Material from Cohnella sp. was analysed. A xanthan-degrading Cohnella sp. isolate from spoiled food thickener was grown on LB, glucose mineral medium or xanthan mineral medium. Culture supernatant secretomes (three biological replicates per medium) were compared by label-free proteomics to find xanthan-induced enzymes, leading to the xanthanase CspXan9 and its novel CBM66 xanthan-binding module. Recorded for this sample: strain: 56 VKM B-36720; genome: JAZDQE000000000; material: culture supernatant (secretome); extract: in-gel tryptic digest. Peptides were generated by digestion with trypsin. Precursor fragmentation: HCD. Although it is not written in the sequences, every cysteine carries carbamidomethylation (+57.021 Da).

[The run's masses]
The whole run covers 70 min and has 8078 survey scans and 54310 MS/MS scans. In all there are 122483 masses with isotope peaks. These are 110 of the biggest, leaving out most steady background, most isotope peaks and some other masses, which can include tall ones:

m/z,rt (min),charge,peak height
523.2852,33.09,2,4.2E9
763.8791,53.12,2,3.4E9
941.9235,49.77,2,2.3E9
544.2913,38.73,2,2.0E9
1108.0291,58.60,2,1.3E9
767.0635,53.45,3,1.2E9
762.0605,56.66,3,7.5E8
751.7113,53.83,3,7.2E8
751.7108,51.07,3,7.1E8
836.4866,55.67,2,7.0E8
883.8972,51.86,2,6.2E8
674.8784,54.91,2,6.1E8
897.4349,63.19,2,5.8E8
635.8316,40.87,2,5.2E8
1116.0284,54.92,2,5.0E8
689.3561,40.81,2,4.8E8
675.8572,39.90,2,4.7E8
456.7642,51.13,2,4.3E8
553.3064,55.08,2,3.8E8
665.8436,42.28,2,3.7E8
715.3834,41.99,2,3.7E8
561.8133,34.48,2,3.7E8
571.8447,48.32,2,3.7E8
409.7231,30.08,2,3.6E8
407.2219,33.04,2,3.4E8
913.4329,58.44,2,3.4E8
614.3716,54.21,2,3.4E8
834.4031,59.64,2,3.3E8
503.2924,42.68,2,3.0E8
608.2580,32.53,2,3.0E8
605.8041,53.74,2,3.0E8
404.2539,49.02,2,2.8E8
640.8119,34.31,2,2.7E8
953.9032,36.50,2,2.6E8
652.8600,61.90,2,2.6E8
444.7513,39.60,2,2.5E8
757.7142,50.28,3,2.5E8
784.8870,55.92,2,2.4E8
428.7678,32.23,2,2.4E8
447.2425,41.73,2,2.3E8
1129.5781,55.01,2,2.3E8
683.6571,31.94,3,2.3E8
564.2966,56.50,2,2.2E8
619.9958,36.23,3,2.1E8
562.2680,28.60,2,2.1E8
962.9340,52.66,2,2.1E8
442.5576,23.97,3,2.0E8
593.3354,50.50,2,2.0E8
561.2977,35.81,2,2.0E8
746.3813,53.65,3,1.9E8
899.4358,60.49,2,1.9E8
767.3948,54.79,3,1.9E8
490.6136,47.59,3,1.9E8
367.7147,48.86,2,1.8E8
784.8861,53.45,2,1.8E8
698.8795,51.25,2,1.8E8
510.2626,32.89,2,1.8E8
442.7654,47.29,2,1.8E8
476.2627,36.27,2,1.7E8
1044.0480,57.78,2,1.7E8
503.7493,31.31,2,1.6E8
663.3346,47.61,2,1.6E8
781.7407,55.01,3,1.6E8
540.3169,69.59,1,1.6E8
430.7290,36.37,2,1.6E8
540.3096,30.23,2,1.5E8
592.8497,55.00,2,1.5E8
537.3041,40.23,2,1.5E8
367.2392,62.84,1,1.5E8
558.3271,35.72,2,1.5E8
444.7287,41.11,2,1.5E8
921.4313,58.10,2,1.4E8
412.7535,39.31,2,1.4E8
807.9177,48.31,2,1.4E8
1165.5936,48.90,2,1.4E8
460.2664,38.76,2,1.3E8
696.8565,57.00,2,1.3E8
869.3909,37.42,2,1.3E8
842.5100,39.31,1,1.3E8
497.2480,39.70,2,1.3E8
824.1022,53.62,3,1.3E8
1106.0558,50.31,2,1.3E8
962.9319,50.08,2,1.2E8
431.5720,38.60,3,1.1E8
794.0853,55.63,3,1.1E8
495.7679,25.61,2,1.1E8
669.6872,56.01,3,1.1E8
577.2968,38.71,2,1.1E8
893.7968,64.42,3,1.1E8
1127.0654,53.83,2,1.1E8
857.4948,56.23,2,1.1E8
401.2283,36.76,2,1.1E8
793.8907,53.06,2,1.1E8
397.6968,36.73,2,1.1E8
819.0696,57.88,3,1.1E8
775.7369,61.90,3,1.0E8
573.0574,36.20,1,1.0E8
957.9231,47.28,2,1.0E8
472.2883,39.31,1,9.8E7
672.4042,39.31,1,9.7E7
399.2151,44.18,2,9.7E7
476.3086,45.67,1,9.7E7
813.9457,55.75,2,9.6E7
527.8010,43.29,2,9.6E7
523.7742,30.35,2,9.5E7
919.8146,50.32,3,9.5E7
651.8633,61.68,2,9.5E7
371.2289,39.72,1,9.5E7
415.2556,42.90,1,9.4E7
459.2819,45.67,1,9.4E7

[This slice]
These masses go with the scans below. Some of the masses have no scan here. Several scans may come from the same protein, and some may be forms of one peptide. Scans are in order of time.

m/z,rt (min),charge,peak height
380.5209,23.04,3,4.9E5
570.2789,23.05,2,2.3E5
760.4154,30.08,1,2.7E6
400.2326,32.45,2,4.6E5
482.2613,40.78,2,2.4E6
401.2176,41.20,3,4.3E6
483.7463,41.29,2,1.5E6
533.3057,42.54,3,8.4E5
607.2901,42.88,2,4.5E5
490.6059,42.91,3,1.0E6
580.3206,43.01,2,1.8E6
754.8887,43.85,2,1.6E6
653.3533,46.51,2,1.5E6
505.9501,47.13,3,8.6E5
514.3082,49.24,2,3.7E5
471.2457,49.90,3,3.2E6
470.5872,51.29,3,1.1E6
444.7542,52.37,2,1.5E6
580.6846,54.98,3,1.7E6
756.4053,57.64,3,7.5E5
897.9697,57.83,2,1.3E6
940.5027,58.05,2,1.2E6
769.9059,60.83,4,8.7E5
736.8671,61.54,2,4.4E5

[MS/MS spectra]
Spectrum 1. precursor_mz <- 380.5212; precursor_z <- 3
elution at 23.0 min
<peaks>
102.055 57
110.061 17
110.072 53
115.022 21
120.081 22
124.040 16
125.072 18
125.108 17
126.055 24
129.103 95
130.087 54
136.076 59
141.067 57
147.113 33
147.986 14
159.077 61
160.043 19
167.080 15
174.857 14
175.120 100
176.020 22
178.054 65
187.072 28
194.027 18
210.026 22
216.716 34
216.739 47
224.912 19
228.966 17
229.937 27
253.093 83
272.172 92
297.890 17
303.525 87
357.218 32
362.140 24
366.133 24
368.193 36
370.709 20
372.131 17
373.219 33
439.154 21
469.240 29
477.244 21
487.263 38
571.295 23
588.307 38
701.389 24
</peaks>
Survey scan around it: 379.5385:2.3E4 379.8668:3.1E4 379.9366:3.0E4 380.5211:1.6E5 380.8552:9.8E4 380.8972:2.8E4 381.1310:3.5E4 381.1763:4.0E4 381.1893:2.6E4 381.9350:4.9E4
Candidates:
1. GEDHITNTPR - 99%
Protein: Glutamate--tRNA ligase (gltX, A0ABT6T945, Cohnella hashimotonis)
Fragment ions: 175.120 is y1, 272.172 is y2, 373.219 is y3, 487.263 is y4, 588.307 is y5, 701.389 is y6, 477.244 is y8++, 187.072 is b2, 439.154 is b4, 159.077 is a2, 102.055 is immonium E, 110.072 is immonium H

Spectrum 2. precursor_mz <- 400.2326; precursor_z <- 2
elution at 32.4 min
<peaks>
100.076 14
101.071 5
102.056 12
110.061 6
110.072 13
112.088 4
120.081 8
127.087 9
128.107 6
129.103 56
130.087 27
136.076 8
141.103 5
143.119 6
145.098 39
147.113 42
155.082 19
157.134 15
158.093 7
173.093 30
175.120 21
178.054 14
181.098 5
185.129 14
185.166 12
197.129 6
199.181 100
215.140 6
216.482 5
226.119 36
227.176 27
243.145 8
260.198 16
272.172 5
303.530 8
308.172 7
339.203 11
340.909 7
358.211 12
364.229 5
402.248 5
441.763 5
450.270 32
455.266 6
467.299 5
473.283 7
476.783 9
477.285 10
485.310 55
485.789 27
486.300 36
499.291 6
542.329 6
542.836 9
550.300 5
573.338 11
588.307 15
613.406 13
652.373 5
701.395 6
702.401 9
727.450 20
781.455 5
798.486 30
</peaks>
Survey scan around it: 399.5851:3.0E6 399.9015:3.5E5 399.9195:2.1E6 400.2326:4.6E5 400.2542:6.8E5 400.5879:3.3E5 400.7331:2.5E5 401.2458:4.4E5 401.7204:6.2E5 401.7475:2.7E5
Candidates: no reliable match

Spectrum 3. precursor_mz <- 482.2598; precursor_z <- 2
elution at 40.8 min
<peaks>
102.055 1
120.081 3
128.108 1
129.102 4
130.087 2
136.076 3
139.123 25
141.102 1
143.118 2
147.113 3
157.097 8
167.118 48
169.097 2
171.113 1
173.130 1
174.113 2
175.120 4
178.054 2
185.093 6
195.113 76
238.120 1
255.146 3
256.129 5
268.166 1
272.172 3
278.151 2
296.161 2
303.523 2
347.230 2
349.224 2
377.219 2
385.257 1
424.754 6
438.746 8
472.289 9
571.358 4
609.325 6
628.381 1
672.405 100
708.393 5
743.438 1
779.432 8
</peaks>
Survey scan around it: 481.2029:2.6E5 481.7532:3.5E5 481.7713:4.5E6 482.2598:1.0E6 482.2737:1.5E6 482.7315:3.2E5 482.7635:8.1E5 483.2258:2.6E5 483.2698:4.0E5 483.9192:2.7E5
Candidates:
1. SPAVFDTVK - 90%
Protein: Glutamate--tRNA ligase (gltX, A0ABT6T945, Cohnella hashimotonis)
Fragment ions: 147.113 is y1, 347.230 is y3, 609.325 is y5, 708.393 is y6, 779.432 is y7, 438.746 is y8++, 185.093 is b2, 256.129 is b3, 129.102 is y1-H2O, 130.087 is y1-NH3, 296.161 is y5-H2O++, 238.120 is b3-H2O, 157.097 is a2, 120.081 is immonium F

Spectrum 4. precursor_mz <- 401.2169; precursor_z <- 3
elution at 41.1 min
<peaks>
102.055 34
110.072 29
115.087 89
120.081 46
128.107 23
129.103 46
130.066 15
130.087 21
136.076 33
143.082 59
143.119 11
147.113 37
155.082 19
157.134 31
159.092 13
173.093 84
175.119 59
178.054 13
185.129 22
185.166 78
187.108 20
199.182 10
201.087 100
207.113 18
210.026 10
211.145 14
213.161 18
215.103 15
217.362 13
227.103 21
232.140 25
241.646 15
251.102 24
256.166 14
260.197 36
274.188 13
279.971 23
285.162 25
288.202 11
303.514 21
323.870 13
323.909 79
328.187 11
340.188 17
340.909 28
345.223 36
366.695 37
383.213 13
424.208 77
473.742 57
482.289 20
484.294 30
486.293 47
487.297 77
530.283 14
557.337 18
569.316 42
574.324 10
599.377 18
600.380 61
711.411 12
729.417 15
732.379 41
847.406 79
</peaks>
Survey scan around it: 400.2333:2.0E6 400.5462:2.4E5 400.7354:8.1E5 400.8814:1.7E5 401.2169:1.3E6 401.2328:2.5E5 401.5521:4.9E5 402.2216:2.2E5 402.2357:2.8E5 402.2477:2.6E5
Candidates:
1. AALVDYSHIGR - 99%
Protein: DUF3889 domain-containing protein (KB449_34605, A0ABT6TTC2, Cohnella hashimotonis)
Fragment ions: 175.119 is y1, 232.140 is y2, 345.223 is y3, 482.289 is y4, 241.646 is y4++, 569.316 is y5, 285.162 is y5++, 732.379 is y6, 366.695 is y6++, 847.406 is y7, 424.208 is y7++, 473.742 is y8++, 530.283 is y9++, 143.082 is b2, 256.166 is b3, 115.087 is a2, 328.187 is internal LVD, 110.072 is immonium H, 136.076 is immonium Y

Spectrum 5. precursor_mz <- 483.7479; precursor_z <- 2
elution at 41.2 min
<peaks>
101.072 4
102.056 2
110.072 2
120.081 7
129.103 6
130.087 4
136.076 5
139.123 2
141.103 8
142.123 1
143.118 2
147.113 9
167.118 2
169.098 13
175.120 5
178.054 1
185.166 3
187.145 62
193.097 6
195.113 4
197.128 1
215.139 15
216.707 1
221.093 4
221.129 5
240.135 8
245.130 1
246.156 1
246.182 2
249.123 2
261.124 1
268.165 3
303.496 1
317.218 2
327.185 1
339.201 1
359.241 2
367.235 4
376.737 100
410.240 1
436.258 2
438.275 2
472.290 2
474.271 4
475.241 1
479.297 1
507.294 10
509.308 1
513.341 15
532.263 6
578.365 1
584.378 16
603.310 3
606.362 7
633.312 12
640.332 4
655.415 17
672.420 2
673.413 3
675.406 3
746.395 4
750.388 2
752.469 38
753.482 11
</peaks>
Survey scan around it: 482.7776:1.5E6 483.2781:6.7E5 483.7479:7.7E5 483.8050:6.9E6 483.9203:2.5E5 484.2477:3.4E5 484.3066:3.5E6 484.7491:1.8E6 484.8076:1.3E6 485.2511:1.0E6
Candidates:
1. GYITGGGWR - 75%
2. something else - 25%
Protein: Phosphoribosylaminoimidazole-succinocarboxamide synthase (purC, A0ABT6TMV8, Cohnella hashimotonis), if the peptide is right
Fragment ions: 175.120 is y1, 475.241 is y4, 532.263 is y5, 633.312 is y6, 746.395 is y7, 221.093 is b2, 193.097 is a2, 136.076 is immonium Y

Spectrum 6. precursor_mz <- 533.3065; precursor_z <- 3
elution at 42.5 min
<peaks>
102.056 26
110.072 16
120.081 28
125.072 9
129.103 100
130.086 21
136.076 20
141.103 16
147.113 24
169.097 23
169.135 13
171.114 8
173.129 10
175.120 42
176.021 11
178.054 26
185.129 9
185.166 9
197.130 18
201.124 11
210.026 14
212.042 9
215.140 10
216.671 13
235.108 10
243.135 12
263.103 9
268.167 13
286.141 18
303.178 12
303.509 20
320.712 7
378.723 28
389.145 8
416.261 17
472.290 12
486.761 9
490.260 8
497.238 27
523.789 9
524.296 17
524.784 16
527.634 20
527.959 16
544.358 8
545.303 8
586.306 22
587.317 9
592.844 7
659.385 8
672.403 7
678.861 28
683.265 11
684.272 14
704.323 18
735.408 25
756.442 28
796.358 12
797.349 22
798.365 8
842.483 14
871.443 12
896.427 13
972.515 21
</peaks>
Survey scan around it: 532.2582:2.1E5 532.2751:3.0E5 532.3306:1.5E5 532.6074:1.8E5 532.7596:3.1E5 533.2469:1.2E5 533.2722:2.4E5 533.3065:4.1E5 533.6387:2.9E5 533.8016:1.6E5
Candidates:
1. KLGDLVSEPDKLAGR - 99%
Protein: Phosphoribosylaminoimidazole-succinocarboxamide synthase (purC, A0ABT6TMV8, Cohnella hashimotonis)
Fragment ions: 175.120 is y1, 303.178 is y3, 416.261 is y4, 544.358 is y5, 659.385 is y6, 756.442 is y7, 378.723 is y7++, 972.515 is y9, 486.761 is y9++, 678.861 is y13++, 735.408 is y14++, 141.103 is b3-H2O++, 286.141 is internal LGD, 102.056 is immonium E

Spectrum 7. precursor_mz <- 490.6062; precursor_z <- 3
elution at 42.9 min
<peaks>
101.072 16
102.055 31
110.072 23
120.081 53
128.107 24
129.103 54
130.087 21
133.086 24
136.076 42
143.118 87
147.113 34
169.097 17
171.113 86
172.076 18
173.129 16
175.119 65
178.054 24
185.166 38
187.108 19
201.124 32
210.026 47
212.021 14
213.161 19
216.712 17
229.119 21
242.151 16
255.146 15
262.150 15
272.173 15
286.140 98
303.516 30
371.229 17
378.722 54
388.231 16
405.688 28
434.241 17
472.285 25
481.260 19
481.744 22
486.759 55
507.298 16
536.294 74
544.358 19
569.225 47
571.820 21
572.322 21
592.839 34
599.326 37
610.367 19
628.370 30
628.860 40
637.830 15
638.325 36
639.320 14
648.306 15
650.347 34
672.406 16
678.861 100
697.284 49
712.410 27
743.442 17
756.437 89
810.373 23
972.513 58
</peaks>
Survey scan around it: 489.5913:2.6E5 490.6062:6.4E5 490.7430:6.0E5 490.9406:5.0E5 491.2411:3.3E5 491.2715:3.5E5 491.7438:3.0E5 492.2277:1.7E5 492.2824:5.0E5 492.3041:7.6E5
Compared with scan 6, this peptide measures about 128.10 Da lighter. Shared peaks include that scan's y1, y5, y7, y7++, y9, y9++ and y13++.
Candidates:
1. LGDLVSEPDKLAGR - 99%
Protein: Phosphoribosylaminoimidazole-succinocarboxamide synthase (purC, A0ABT6TMV8, Cohnella hashimotonis)
Fragment ions: 175.119 is y1, 544.358 is y5, 756.437 is y7, 378.722 is y7++, 972.513 is y9, 486.759 is y9++, 536.294 is y10++, 592.839 is y11++, 650.347 is y12++, 678.861 is y13++, 171.113 is b2, 286.140 is b3, 434.241 is y8-H2O++, 143.118 is a2, 169.097 is internal VS-H2O, 185.166 is internal LV-CO, 187.108 is internal VS, 201.124 is internal DL-CO, 213.161 is internal LV, 229.119 is internal DL, 242.151 is internal LAG, 102.055 is immonium E

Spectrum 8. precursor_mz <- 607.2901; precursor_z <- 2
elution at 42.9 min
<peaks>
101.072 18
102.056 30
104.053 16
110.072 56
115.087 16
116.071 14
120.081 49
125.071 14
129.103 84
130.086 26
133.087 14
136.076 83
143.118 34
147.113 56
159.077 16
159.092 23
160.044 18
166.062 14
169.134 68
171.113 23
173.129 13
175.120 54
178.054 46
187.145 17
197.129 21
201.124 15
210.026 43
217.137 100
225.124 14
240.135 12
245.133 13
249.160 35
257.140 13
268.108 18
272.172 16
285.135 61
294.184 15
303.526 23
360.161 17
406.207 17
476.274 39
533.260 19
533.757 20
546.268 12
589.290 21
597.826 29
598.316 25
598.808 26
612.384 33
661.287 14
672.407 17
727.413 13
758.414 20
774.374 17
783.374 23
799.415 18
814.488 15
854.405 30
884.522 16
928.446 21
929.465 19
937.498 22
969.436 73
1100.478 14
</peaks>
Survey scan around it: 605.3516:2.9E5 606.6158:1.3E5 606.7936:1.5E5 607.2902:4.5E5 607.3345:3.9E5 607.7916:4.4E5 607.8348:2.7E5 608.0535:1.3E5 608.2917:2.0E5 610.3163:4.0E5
Candidates:
1. IMDAGGYEVMK - 90%
Protein: 3-hexulose-6-phosphate synthase (hxlA, A0ABT6TMD1, Cohnella hashimotonis)
Fragment ions: 147.113 is y1, 783.374 is y7, 854.405 is y8, 969.436 is y9, 1100.478 is y10, 245.133 is b2, 360.161 is b3, 129.103 is y1-H2O, 130.086 is y1-NH3, 217.137 is a2, 102.056 is immonium E, 104.053 is immonium M, 136.076 is immonium Y

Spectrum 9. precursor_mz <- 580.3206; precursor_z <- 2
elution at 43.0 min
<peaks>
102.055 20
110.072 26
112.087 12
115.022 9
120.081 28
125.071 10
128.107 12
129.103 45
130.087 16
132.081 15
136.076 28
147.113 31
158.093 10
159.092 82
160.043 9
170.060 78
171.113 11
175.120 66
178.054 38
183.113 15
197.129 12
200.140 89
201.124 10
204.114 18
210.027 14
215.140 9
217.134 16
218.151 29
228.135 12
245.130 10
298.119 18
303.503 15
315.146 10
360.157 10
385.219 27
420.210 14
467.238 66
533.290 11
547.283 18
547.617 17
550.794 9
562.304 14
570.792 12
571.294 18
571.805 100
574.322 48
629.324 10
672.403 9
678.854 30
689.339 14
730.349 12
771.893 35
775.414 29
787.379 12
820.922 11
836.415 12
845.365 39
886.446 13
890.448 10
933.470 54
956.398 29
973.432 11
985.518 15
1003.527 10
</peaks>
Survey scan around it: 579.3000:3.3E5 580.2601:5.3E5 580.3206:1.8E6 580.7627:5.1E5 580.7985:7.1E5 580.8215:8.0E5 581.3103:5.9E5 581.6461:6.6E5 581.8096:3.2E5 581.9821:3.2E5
Candidates:
1. RIDIECVVR - 99%
Protein: Phosphoribosylaminoimidazole-succinocarboxamide synthase (purC, A0ABT6TMV8, Cohnella hashimotonis)
Fragment ions: 175.120 is y1, 533.290 is y4, 775.414 is y6, 890.448 is y7, 1003.527 is y8, 385.219 is b3, 787.379 is b6, 886.446 is b7, 985.518 is b8, 158.093 is y1-NH3, 571.805 is precursor-NH3++, 102.055 is immonium E, 112.087 is immonium R-NH3

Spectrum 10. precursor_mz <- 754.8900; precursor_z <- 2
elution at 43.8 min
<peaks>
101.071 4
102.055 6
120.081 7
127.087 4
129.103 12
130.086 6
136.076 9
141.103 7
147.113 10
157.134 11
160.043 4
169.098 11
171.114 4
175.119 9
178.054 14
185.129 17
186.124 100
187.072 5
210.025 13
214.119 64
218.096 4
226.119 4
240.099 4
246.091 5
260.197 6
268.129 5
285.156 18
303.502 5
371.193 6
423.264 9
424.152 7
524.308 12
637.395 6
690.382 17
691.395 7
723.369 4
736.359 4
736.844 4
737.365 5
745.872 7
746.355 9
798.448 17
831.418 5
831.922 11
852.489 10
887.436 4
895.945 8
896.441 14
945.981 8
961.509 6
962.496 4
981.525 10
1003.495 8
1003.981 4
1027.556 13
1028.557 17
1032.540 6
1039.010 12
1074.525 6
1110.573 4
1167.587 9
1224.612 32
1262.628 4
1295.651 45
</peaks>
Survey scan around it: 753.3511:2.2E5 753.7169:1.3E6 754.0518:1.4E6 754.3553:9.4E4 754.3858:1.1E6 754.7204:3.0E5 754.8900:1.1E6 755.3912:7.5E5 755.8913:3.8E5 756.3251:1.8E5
Candidates:
1. NVAGGEESQLTYLK - 99%
Protein: Glutamate--tRNA ligase (gltX, A0ABT6T945, Cohnella hashimotonis)
Fragment ions: 147.113 is y1, 260.197 is y2, 423.264 is y3, 524.308 is y4, 637.395 is y5, 852.489 is y7, 981.525 is y8, 1110.573 is y9, 1167.587 is y10, 1224.612 is y11, 1295.651 is y12, 214.119 is b2, 285.156 is b3, 129.103 is y1-H2O, 130.086 is y1-NH3, 268.129 is b3-NH3, 186.124 is a2, 745.872 is precursor-H2O++, 171.114 is internal VA, 187.072 is internal GE, 101.071 is immonium Q, 102.055 is immonium E, 136.076 is immonium Y

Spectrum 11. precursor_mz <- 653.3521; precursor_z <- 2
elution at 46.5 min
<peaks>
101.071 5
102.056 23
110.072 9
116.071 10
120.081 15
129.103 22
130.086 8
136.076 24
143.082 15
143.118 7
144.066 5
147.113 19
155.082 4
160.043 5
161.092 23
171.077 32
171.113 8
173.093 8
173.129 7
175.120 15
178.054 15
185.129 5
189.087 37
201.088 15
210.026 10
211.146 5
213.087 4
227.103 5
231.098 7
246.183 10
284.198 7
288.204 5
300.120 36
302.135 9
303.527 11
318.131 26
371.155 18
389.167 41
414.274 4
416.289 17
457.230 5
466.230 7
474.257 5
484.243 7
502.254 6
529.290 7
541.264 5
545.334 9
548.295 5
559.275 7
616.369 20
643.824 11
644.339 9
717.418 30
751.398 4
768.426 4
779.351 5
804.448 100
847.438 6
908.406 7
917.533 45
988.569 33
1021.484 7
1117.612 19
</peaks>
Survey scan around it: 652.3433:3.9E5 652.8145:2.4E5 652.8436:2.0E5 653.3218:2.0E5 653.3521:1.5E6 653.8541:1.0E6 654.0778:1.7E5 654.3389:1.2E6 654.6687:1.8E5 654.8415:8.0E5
Candidates:
1. STEALSTAEGLVK - 99%
Protein: Phosphoribosylaminoimidazole-succinocarboxamide synthase (purC, A0ABT6TMV8, Cohnella hashimotonis)
Fragment ions: 147.113 is y1, 246.183 is y2, 416.289 is y4, 545.334 is y5, 616.369 is y6, 717.418 is y7, 804.448 is y8, 917.533 is y9, 988.569 is y10, 1117.612 is y11, 189.087 is b2, 318.131 is b3, 389.167 is b4, 502.254 is b5, 129.103 is y1-H2O, 130.086 is y1-NH3, 171.077 is b2-H2O, 300.120 is b3-H2O, 371.155 is b4-H2O, 484.243 is b5-H2O, 161.092 is a2, 474.257 is a5, 644.339 is precursor-H2O++, 143.118 is internal GL-CO, 155.082 is internal TA-H2O, 171.113 is internal GL, 173.093 is internal TA, 185.129 is internal AL, 201.088 is internal EA, 213.087 is internal TE-H2O, 231.098 is internal TE, 302.135 is internal TEA, 102.056 is immonium E

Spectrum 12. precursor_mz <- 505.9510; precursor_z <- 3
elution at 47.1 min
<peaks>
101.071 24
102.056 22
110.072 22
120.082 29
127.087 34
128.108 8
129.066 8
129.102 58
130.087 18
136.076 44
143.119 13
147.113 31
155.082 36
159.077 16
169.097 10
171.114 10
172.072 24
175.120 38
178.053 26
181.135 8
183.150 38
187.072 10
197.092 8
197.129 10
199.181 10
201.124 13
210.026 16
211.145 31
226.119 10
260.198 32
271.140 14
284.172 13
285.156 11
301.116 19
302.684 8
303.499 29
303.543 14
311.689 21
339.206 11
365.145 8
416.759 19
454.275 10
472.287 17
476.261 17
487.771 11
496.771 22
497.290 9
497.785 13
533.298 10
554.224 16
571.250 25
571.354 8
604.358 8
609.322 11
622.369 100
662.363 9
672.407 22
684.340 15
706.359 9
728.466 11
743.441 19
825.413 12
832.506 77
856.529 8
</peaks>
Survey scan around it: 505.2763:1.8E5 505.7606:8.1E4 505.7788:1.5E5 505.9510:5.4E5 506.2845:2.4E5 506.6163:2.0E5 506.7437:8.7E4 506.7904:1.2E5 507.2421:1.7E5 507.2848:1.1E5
Candidates:
1. NGEVNGIPLPAGLHK - 99%
Protein: Phosphoribosylaminoimidazole-succinocarboxamide synthase (purC, A0ABT6TMV8, Cohnella hashimotonis)
Fragment ions: 147.113 is y1, 284.172 is y2, 454.275 is y4, 622.369 is y6, 311.689 is y6++, 832.506 is y8, 416.759 is y8++, 172.072 is b2, 301.116 is b3, 571.250 is b6, 684.340 is b7, 129.102 is y1-H2O, 130.087 is y1-NH3, 554.224 is b6-NH3, 226.119 is internal PAG, 271.140 is internal VNG, 285.156 is internal NGI, 339.206 is internal LPAG, 476.261 is internal PAGLH, 102.056 is immonium E, 110.072 is immonium H

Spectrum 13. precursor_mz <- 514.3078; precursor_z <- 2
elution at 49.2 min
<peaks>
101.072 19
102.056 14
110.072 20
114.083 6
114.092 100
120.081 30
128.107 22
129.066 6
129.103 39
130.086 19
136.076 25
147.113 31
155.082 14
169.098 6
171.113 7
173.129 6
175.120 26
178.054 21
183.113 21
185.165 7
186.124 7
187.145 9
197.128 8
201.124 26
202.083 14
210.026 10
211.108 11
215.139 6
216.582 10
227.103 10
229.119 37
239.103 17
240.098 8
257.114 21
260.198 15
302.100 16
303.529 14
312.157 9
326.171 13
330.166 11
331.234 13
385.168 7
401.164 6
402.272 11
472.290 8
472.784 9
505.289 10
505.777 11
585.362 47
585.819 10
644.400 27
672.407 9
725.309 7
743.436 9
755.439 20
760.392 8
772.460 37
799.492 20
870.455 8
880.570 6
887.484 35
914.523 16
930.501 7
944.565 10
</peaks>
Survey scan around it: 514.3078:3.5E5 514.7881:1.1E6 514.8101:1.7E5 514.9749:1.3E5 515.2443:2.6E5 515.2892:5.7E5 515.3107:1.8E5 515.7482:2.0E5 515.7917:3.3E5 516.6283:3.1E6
Candidates:
1. LDTLPEVIK - 99%
Protein: 3-hexulose-6-phosphate synthase (hxlA, A0ABT6TMD1, Cohnella hashimotonis)
Fragment ions: 147.113 is y1, 260.198 is y2, 585.362 is y5, 799.492 is y7, 914.523 is y8, 229.119 is b2, 330.166 is b3, 129.103 is y1-H2O, 130.086 is y1-NH3, 211.108 is b2-H2O, 312.157 is b3-H2O, 201.124 is a2, 326.171 is internal PEV, 102.056 is immonium E

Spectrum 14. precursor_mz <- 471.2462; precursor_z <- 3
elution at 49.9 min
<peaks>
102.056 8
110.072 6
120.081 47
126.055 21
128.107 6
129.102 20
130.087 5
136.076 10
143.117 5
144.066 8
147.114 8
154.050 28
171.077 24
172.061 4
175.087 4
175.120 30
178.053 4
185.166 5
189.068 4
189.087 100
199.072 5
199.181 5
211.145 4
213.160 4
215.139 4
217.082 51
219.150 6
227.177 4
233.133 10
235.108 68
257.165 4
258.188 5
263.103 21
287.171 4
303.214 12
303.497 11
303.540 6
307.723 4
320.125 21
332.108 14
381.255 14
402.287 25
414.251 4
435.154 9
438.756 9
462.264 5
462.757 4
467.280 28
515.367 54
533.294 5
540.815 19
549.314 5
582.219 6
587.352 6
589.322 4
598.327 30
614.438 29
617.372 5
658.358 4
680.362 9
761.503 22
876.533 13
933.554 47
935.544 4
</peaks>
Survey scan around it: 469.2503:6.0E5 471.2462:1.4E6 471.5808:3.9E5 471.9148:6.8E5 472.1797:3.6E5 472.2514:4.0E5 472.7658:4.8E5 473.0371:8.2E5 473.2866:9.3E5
Candidates:
1. SEDFGDFVIVKR - 99%
Protein: Glutamate--tRNA ligase (gltX, A0ABT6T945, Cohnella hashimotonis)
Fragment ions: 175.120 is y1, 303.214 is y2, 402.287 is y3, 515.367 is y4, 258.188 is y4++, 614.438 is y5, 307.723 is y5++, 761.503 is y6, 381.255 is y6++, 876.533 is y7, 933.554 is y8, 467.280 is y8++, 540.815 is y9++, 598.327 is y10++, 217.082 is b2, 332.108 is b3, 589.322 is y10-H2O++, 199.072 is b2-H2O, 189.087 is a2, 185.166 is internal VI-CO, 213.160 is internal VI, 235.108 is internal DF-CO, 263.103 is internal DF, 320.125 is internal DFG, 435.154 is internal DFGD, 102.056 is immonium E, 120.081 is immonium F

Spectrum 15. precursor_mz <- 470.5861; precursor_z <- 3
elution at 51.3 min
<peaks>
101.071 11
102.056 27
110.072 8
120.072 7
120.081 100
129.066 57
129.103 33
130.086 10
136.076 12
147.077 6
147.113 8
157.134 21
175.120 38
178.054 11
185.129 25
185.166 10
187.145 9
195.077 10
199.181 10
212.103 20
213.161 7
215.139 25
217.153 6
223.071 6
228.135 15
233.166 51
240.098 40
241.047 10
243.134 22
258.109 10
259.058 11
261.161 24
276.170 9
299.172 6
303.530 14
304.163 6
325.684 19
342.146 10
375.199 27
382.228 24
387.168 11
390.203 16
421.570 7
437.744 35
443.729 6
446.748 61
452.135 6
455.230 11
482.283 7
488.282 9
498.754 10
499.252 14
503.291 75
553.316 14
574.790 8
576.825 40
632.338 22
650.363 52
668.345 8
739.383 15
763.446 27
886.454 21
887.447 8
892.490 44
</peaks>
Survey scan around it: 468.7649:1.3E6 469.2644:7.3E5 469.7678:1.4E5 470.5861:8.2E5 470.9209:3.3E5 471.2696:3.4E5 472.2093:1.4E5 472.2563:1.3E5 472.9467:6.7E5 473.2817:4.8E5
Candidates:
1. EQFIEIFKAER - 99%
Protein: Glutamate--tRNA ligase (gltX, A0ABT6T945, Cohnella hashimotonis)
Fragment ions: 175.120 is y1, 304.163 is y2, 375.199 is y3, 503.291 is y4, 650.363 is y5, 325.684 is y5++, 763.446 is y6, 382.228 is y6++, 892.490 is y7, 446.748 is y7++, 576.825 is y9++, 258.109 is b2, 437.744 is y7-H2O++, 632.338 is y10-NH3++, 240.098 is b2-H2O, 387.168 is b3-H2O, 102.056 is a1, 215.139 is internal IE-CO, 233.166 is internal FI-CO, 243.134 is internal IE, 261.161 is internal FI, 276.170 is internal FK, 390.203 is internal FIE, 101.071 is immonium Q, 120.081 is immonium F

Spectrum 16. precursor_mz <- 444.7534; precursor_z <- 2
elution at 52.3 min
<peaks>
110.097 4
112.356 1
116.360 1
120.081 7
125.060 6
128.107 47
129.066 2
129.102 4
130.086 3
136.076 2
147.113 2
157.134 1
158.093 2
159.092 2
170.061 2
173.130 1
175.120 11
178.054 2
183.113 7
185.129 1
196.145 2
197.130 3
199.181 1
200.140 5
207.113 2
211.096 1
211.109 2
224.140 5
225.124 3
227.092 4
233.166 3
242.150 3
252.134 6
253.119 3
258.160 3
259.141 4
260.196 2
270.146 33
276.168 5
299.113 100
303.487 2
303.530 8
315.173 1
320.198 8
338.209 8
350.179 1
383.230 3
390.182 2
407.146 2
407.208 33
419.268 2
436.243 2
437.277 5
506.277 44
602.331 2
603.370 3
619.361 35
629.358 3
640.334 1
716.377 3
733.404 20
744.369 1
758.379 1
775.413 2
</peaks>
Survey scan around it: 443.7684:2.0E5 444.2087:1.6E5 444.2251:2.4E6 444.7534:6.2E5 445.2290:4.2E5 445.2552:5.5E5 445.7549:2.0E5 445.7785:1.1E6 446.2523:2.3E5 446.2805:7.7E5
Candidates: unassigned

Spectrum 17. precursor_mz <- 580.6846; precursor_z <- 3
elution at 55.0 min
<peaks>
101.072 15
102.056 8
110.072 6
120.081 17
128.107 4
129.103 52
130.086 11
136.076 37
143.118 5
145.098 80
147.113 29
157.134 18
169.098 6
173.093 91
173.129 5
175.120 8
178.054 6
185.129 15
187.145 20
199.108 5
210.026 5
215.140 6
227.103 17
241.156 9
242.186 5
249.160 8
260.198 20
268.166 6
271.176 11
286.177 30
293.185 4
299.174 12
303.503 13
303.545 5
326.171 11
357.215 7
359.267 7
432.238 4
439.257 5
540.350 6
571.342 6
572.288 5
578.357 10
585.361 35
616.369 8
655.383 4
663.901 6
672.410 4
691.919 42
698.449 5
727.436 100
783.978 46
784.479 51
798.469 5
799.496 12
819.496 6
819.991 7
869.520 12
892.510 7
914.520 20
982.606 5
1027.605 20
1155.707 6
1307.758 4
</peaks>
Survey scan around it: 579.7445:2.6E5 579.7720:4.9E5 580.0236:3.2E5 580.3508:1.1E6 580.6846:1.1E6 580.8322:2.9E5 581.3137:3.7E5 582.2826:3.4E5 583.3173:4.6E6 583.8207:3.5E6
Candidates:
1. TAIAGGIKLDTLPEVIK selected as M+1 - 99%
Protein: 3-hexulose-6-phosphate synthase (hxlA, A0ABT6TMD1, Cohnella hashimotonis)
Fragment ions: 147.113 is y1, 260.198 is y2, 359.267 is y3, 585.361 is y5, 293.185 is y5++, 698.449 is y6, 799.496 is y7, 914.520 is y8, 1027.605 is y9, 1155.707 is y10, 578.357 is y10++, 691.919 is y13++, 727.436 is y14++, 783.978 is y15++, 819.496 is y16++, 173.093 is b2, 286.177 is b3, 357.215 is b4, 129.103 is y1-H2O, 130.086 is y1-NH3, 242.186 is y2-H2O, 268.166 is b3-H2O, 145.098 is a2, 157.134 is internal AI-CO, 185.129 is internal AI, 187.145 is internal TL-CO, 199.108 is internal PE-CO, 215.140 is internal TL, 227.103 is internal PE, 299.174 is internal IAGG, 326.171 is internal PEV, 439.257 is internal LPEV, 102.056 is immonium E, 784.479 is y15++ M+1, 819.991 is y16++ M+1

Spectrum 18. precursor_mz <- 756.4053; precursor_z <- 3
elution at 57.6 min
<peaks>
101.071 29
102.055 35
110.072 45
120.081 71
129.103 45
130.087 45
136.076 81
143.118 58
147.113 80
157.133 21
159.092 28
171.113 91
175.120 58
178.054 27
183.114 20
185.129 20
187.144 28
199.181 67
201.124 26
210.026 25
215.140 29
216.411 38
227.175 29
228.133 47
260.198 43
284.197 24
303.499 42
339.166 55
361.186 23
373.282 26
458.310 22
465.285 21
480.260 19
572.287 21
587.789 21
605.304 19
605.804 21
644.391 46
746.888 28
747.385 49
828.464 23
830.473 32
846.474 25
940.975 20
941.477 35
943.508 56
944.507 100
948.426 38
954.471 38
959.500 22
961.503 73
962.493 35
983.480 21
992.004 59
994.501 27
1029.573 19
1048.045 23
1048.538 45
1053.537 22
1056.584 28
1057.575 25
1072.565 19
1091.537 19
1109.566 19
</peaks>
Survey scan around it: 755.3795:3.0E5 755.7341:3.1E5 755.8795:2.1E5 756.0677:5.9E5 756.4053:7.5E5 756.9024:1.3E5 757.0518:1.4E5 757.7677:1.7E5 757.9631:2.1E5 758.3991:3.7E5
Candidates:
1. VALTGQM[Oxidation]HGPDLNGTIWLLGR selected as M+2 - 80%
2. something else - 20%
Protein: Glutamate--tRNA ligase (gltX, A0ABT6T945, Cohnella hashimotonis), if the peptide is right
Fragment ions: 175.120 is y1, 458.310 is y4, 644.391 is y5, 940.975 is y17++, 1048.045 is y19++, 171.113 is b2, 284.197 is b3, 143.118 is a2, 101.071 is immonium Q, 110.072 is immonium H, 159.092 is immonium W, 941.477 is y17++ M+1, 1048.538 is y19++ M+1

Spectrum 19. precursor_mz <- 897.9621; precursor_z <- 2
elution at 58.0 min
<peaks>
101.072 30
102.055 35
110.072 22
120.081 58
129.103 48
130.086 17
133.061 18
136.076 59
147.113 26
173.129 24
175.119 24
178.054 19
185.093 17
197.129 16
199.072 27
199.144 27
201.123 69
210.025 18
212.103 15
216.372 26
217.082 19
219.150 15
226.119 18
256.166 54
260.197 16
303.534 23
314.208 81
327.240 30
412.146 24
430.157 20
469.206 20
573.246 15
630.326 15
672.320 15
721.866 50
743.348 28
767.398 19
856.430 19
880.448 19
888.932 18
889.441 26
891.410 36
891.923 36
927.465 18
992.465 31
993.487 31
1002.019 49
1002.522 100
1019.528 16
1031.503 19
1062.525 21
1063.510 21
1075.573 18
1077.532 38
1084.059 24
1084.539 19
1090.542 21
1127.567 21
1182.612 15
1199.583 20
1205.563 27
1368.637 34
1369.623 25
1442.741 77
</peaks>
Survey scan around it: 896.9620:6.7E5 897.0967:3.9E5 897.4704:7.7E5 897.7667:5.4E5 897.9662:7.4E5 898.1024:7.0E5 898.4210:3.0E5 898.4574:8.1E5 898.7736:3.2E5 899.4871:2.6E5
Candidates:
1. SLLLYDYALAVCEHK - 99%
Protein: Phosphoribosylaminoimidazole-succinocarboxamide synthase (purC, A0ABT6TMV8, Cohnella hashimotonis)
Fragment ions: 147.113 is y1, 573.246 is y4, 672.320 is y5, 743.348 is y6, 856.430 is y7, 927.465 is y8, 1090.542 is y9, 1205.563 is y10, 1368.637 is y11, 201.123 is b2, 314.208 is b3, 129.103 is y1-H2O, 130.086 is y1-NH3, 173.129 is a2, 889.441 is precursor-NH3++, 256.166 is internal ALA, 102.055 is immonium E, 110.072 is immonium H, 136.076 is immonium Y

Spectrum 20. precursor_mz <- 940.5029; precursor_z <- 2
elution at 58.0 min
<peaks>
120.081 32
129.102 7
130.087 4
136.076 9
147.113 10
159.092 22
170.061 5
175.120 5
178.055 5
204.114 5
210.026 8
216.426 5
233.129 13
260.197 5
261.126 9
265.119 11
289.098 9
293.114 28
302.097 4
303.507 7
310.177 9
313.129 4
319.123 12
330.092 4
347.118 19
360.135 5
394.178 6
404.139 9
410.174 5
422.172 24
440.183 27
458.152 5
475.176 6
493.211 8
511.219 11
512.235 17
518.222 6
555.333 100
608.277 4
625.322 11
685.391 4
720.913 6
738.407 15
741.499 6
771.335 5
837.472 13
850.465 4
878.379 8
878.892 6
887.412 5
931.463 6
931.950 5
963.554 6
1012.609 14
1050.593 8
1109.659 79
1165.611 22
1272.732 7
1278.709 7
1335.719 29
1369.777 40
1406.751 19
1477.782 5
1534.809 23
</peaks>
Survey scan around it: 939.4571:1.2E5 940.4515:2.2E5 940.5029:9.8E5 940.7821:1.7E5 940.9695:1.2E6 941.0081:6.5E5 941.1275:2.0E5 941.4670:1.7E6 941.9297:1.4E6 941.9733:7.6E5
Candidates:
1. EYFAPYPPSSPSIALLK - 99%
Protein: BrxA/BrxB family bacilliredoxin (KB449_25360, A0ABT6TNH5, Cohnella hashimotonis)
Fragment ions: 147.113 is y1, 260.197 is y2, 741.499 is y7, 1012.609 is y10, 1109.659 is y11, 555.333 is y11++, 1272.732 is y12, 1369.777 is y13, 685.391 is y13++, 720.913 is y14++, 293.114 is b2, 440.183 is b3, 511.219 is b4, 608.277 is b5, 771.335 is b6, 129.102 is y1-H2O, 130.087 is y1-NH3, 422.172 is b3-H2O, 493.211 is b4-H2O, 265.119 is a2, 233.129 is internal PY-CO, 261.126 is internal PY, 120.081 is immonium F, 136.076 is immonium Y

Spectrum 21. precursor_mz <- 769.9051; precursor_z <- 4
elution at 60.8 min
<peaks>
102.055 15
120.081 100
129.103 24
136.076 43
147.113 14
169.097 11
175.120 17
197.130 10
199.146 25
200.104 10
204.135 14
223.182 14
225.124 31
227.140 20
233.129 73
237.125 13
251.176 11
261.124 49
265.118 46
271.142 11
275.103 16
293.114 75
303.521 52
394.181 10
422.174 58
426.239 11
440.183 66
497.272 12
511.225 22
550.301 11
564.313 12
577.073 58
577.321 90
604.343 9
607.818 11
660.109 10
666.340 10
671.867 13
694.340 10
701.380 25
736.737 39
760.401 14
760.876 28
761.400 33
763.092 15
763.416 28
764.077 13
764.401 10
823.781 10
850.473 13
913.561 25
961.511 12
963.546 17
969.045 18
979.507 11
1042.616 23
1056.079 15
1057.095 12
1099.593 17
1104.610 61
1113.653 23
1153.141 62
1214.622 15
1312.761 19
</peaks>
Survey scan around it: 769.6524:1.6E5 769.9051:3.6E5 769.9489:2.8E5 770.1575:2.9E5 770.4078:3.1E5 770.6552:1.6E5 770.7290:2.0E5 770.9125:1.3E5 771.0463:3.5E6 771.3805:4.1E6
Candidates:
1. EYFAPYPPSSPSIALLKDGELVHFIER selected as M+1 - 99%
Protein: BrxA/BrxB family bacilliredoxin (KB449_25360, A0ABT6TNH5, Cohnella hashimotonis)
Fragment ions: 175.120 is y1, 564.313 is y4, 701.380 is y5, 1099.593 is y9, 550.301 is y9++, 1214.622 is y10, 607.818 is y10++, 671.867 is y11++, 969.045 is y17++, 1056.079 is y19++, 1104.610 is y20++, 736.737 is y20+++, 1153.141 is y21++, 293.114 is b2, 440.183 is b3, 511.225 is b4, 275.103 is b2-H2O, 422.174 is b3-H2O, 102.055 is a1, 265.118 is a2, 169.097 is internal AP, 233.129 is internal PY-CO, 261.124 is internal PY, 120.081 is immonium F, 136.076 is immonium Y

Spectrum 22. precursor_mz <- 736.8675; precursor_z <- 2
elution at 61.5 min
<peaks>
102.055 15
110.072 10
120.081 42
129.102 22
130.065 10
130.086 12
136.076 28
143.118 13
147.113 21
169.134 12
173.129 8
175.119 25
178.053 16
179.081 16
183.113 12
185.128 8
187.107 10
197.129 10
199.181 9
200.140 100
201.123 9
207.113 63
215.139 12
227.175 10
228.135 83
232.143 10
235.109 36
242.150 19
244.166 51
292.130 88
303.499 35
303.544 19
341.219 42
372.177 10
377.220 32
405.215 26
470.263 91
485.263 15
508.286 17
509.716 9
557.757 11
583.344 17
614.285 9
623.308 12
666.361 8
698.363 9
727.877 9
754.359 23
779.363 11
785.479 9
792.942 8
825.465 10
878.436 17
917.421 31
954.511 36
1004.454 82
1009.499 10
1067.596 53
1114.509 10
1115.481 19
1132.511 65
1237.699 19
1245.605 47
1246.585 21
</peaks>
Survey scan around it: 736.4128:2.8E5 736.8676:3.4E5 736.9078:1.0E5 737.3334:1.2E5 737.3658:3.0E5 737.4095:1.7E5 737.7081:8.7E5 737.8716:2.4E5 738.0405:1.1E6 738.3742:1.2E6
Candidates:
1. NLLQSYMDYLGR - 99%
Protein: Peptidase U32 family protein (KB449_17300, A0ABT6TLP4, Cohnella hashimotonis)
Fragment ions: 175.119 is y1, 232.143 is y2, 508.286 is y4, 754.359 is y6, 917.421 is y7, 1004.454 is y8, 1132.511 is y9, 1245.605 is y10, 228.135 is b2, 341.219 is b3, 1114.509 is y9-H2O, 1115.481 is y9-NH3, 557.757 is y9-H2O++, 200.140 is a2, 136.076 is immonium Y

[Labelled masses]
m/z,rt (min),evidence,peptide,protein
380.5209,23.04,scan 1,GEDHITNTPR,gltX
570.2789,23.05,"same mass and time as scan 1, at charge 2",GEDHITNTPR,gltX
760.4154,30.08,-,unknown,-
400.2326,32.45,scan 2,unknown,-
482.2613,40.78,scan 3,SPAVFDTVK,gltX
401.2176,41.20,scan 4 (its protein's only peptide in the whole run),AALVDYSHIGR,DUF3889 domain-containing protein (A0ABT6TTC2) (rests on one peptide)
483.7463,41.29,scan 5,GYITGGGWR (uncertain),"purC, if the peptide is right"
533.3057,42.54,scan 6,KLGDLVSEPDKLAGR,purC
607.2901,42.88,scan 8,IMDAGGYEVMK,hxlA
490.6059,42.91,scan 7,LGDLVSEPDKLAGR,purC
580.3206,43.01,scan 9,RIDIECVVR,purC
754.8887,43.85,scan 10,NVAGGEESQLTYLK,gltX
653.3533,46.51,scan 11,STEALSTAEGLVK,purC
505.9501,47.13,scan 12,NGEVNGIPLPAGLHK,purC
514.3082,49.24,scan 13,LDTLPEVIK,hxlA
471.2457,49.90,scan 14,SEDFGDFVIVKR,gltX
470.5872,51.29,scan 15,EQFIEIFKAER,gltX
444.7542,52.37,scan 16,unknown,-
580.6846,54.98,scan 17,TAIAGGIKLDTLPEVIK selected as M+1,hxlA
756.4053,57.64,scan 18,VALTGQM[Oxidation]HGPDLNGTIWLLGR selected as M+2 (uncertain),"gltX, if the peptide is right"
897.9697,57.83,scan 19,SLLLYDYALAVCEHK,purC
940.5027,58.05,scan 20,EYFAPYPPSSPSIALLK,BrxA/BrxB family bacilliredoxin (A0ABT6TNH5)
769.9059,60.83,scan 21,EYFAPYPPSSPSIALLKDGELVHFIER selected as M+1,BrxA/BrxB family bacilliredoxin (A0ABT6TNH5)
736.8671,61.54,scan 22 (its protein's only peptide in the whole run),NLLQSYMDYLGR,Peptidase U32 family protein (A0ABT6TLP4) (rests on one peptide)

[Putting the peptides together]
- Scans 1, 3, 10, 14 and 15: 5 peptides of Glutamate--tRNA ligase (gltX, A0ABT6T945, Cohnella hashimotonis). These scans cover residues 55-68, 186-197, 222-231, 305-315 and 319-327 of its 497 residues. Scan 18 may belong here too.
- Scans 6, 7, 9, 11, 12 and 19: 6 peptides of Phosphoribosylaminoimidazole-succinocarboxamide synthase (purC, A0ABT6TMV8, Cohnella hashimotonis). These scans cover residues 2-14, 85-99, 108-116, 130-144 and 188-202 of its 307 residues. Scan 5 may belong here too.
- Scans 8, 13 and 17: 3 peptides of 3-hexulose-6-phosphate synthase (hxlA, A0ABT6TMD1, Cohnella hashimotonis). These scans cover residues 62-72 and 162-178 of its 210 residues.
- Scans 20 and 21: 2 peptides of BrxA/BrxB family bacilliredoxin (KB449_25360, A0ABT6TNH5, Cohnella hashimotonis). These scans cover residues 94-120 of its 144 residues.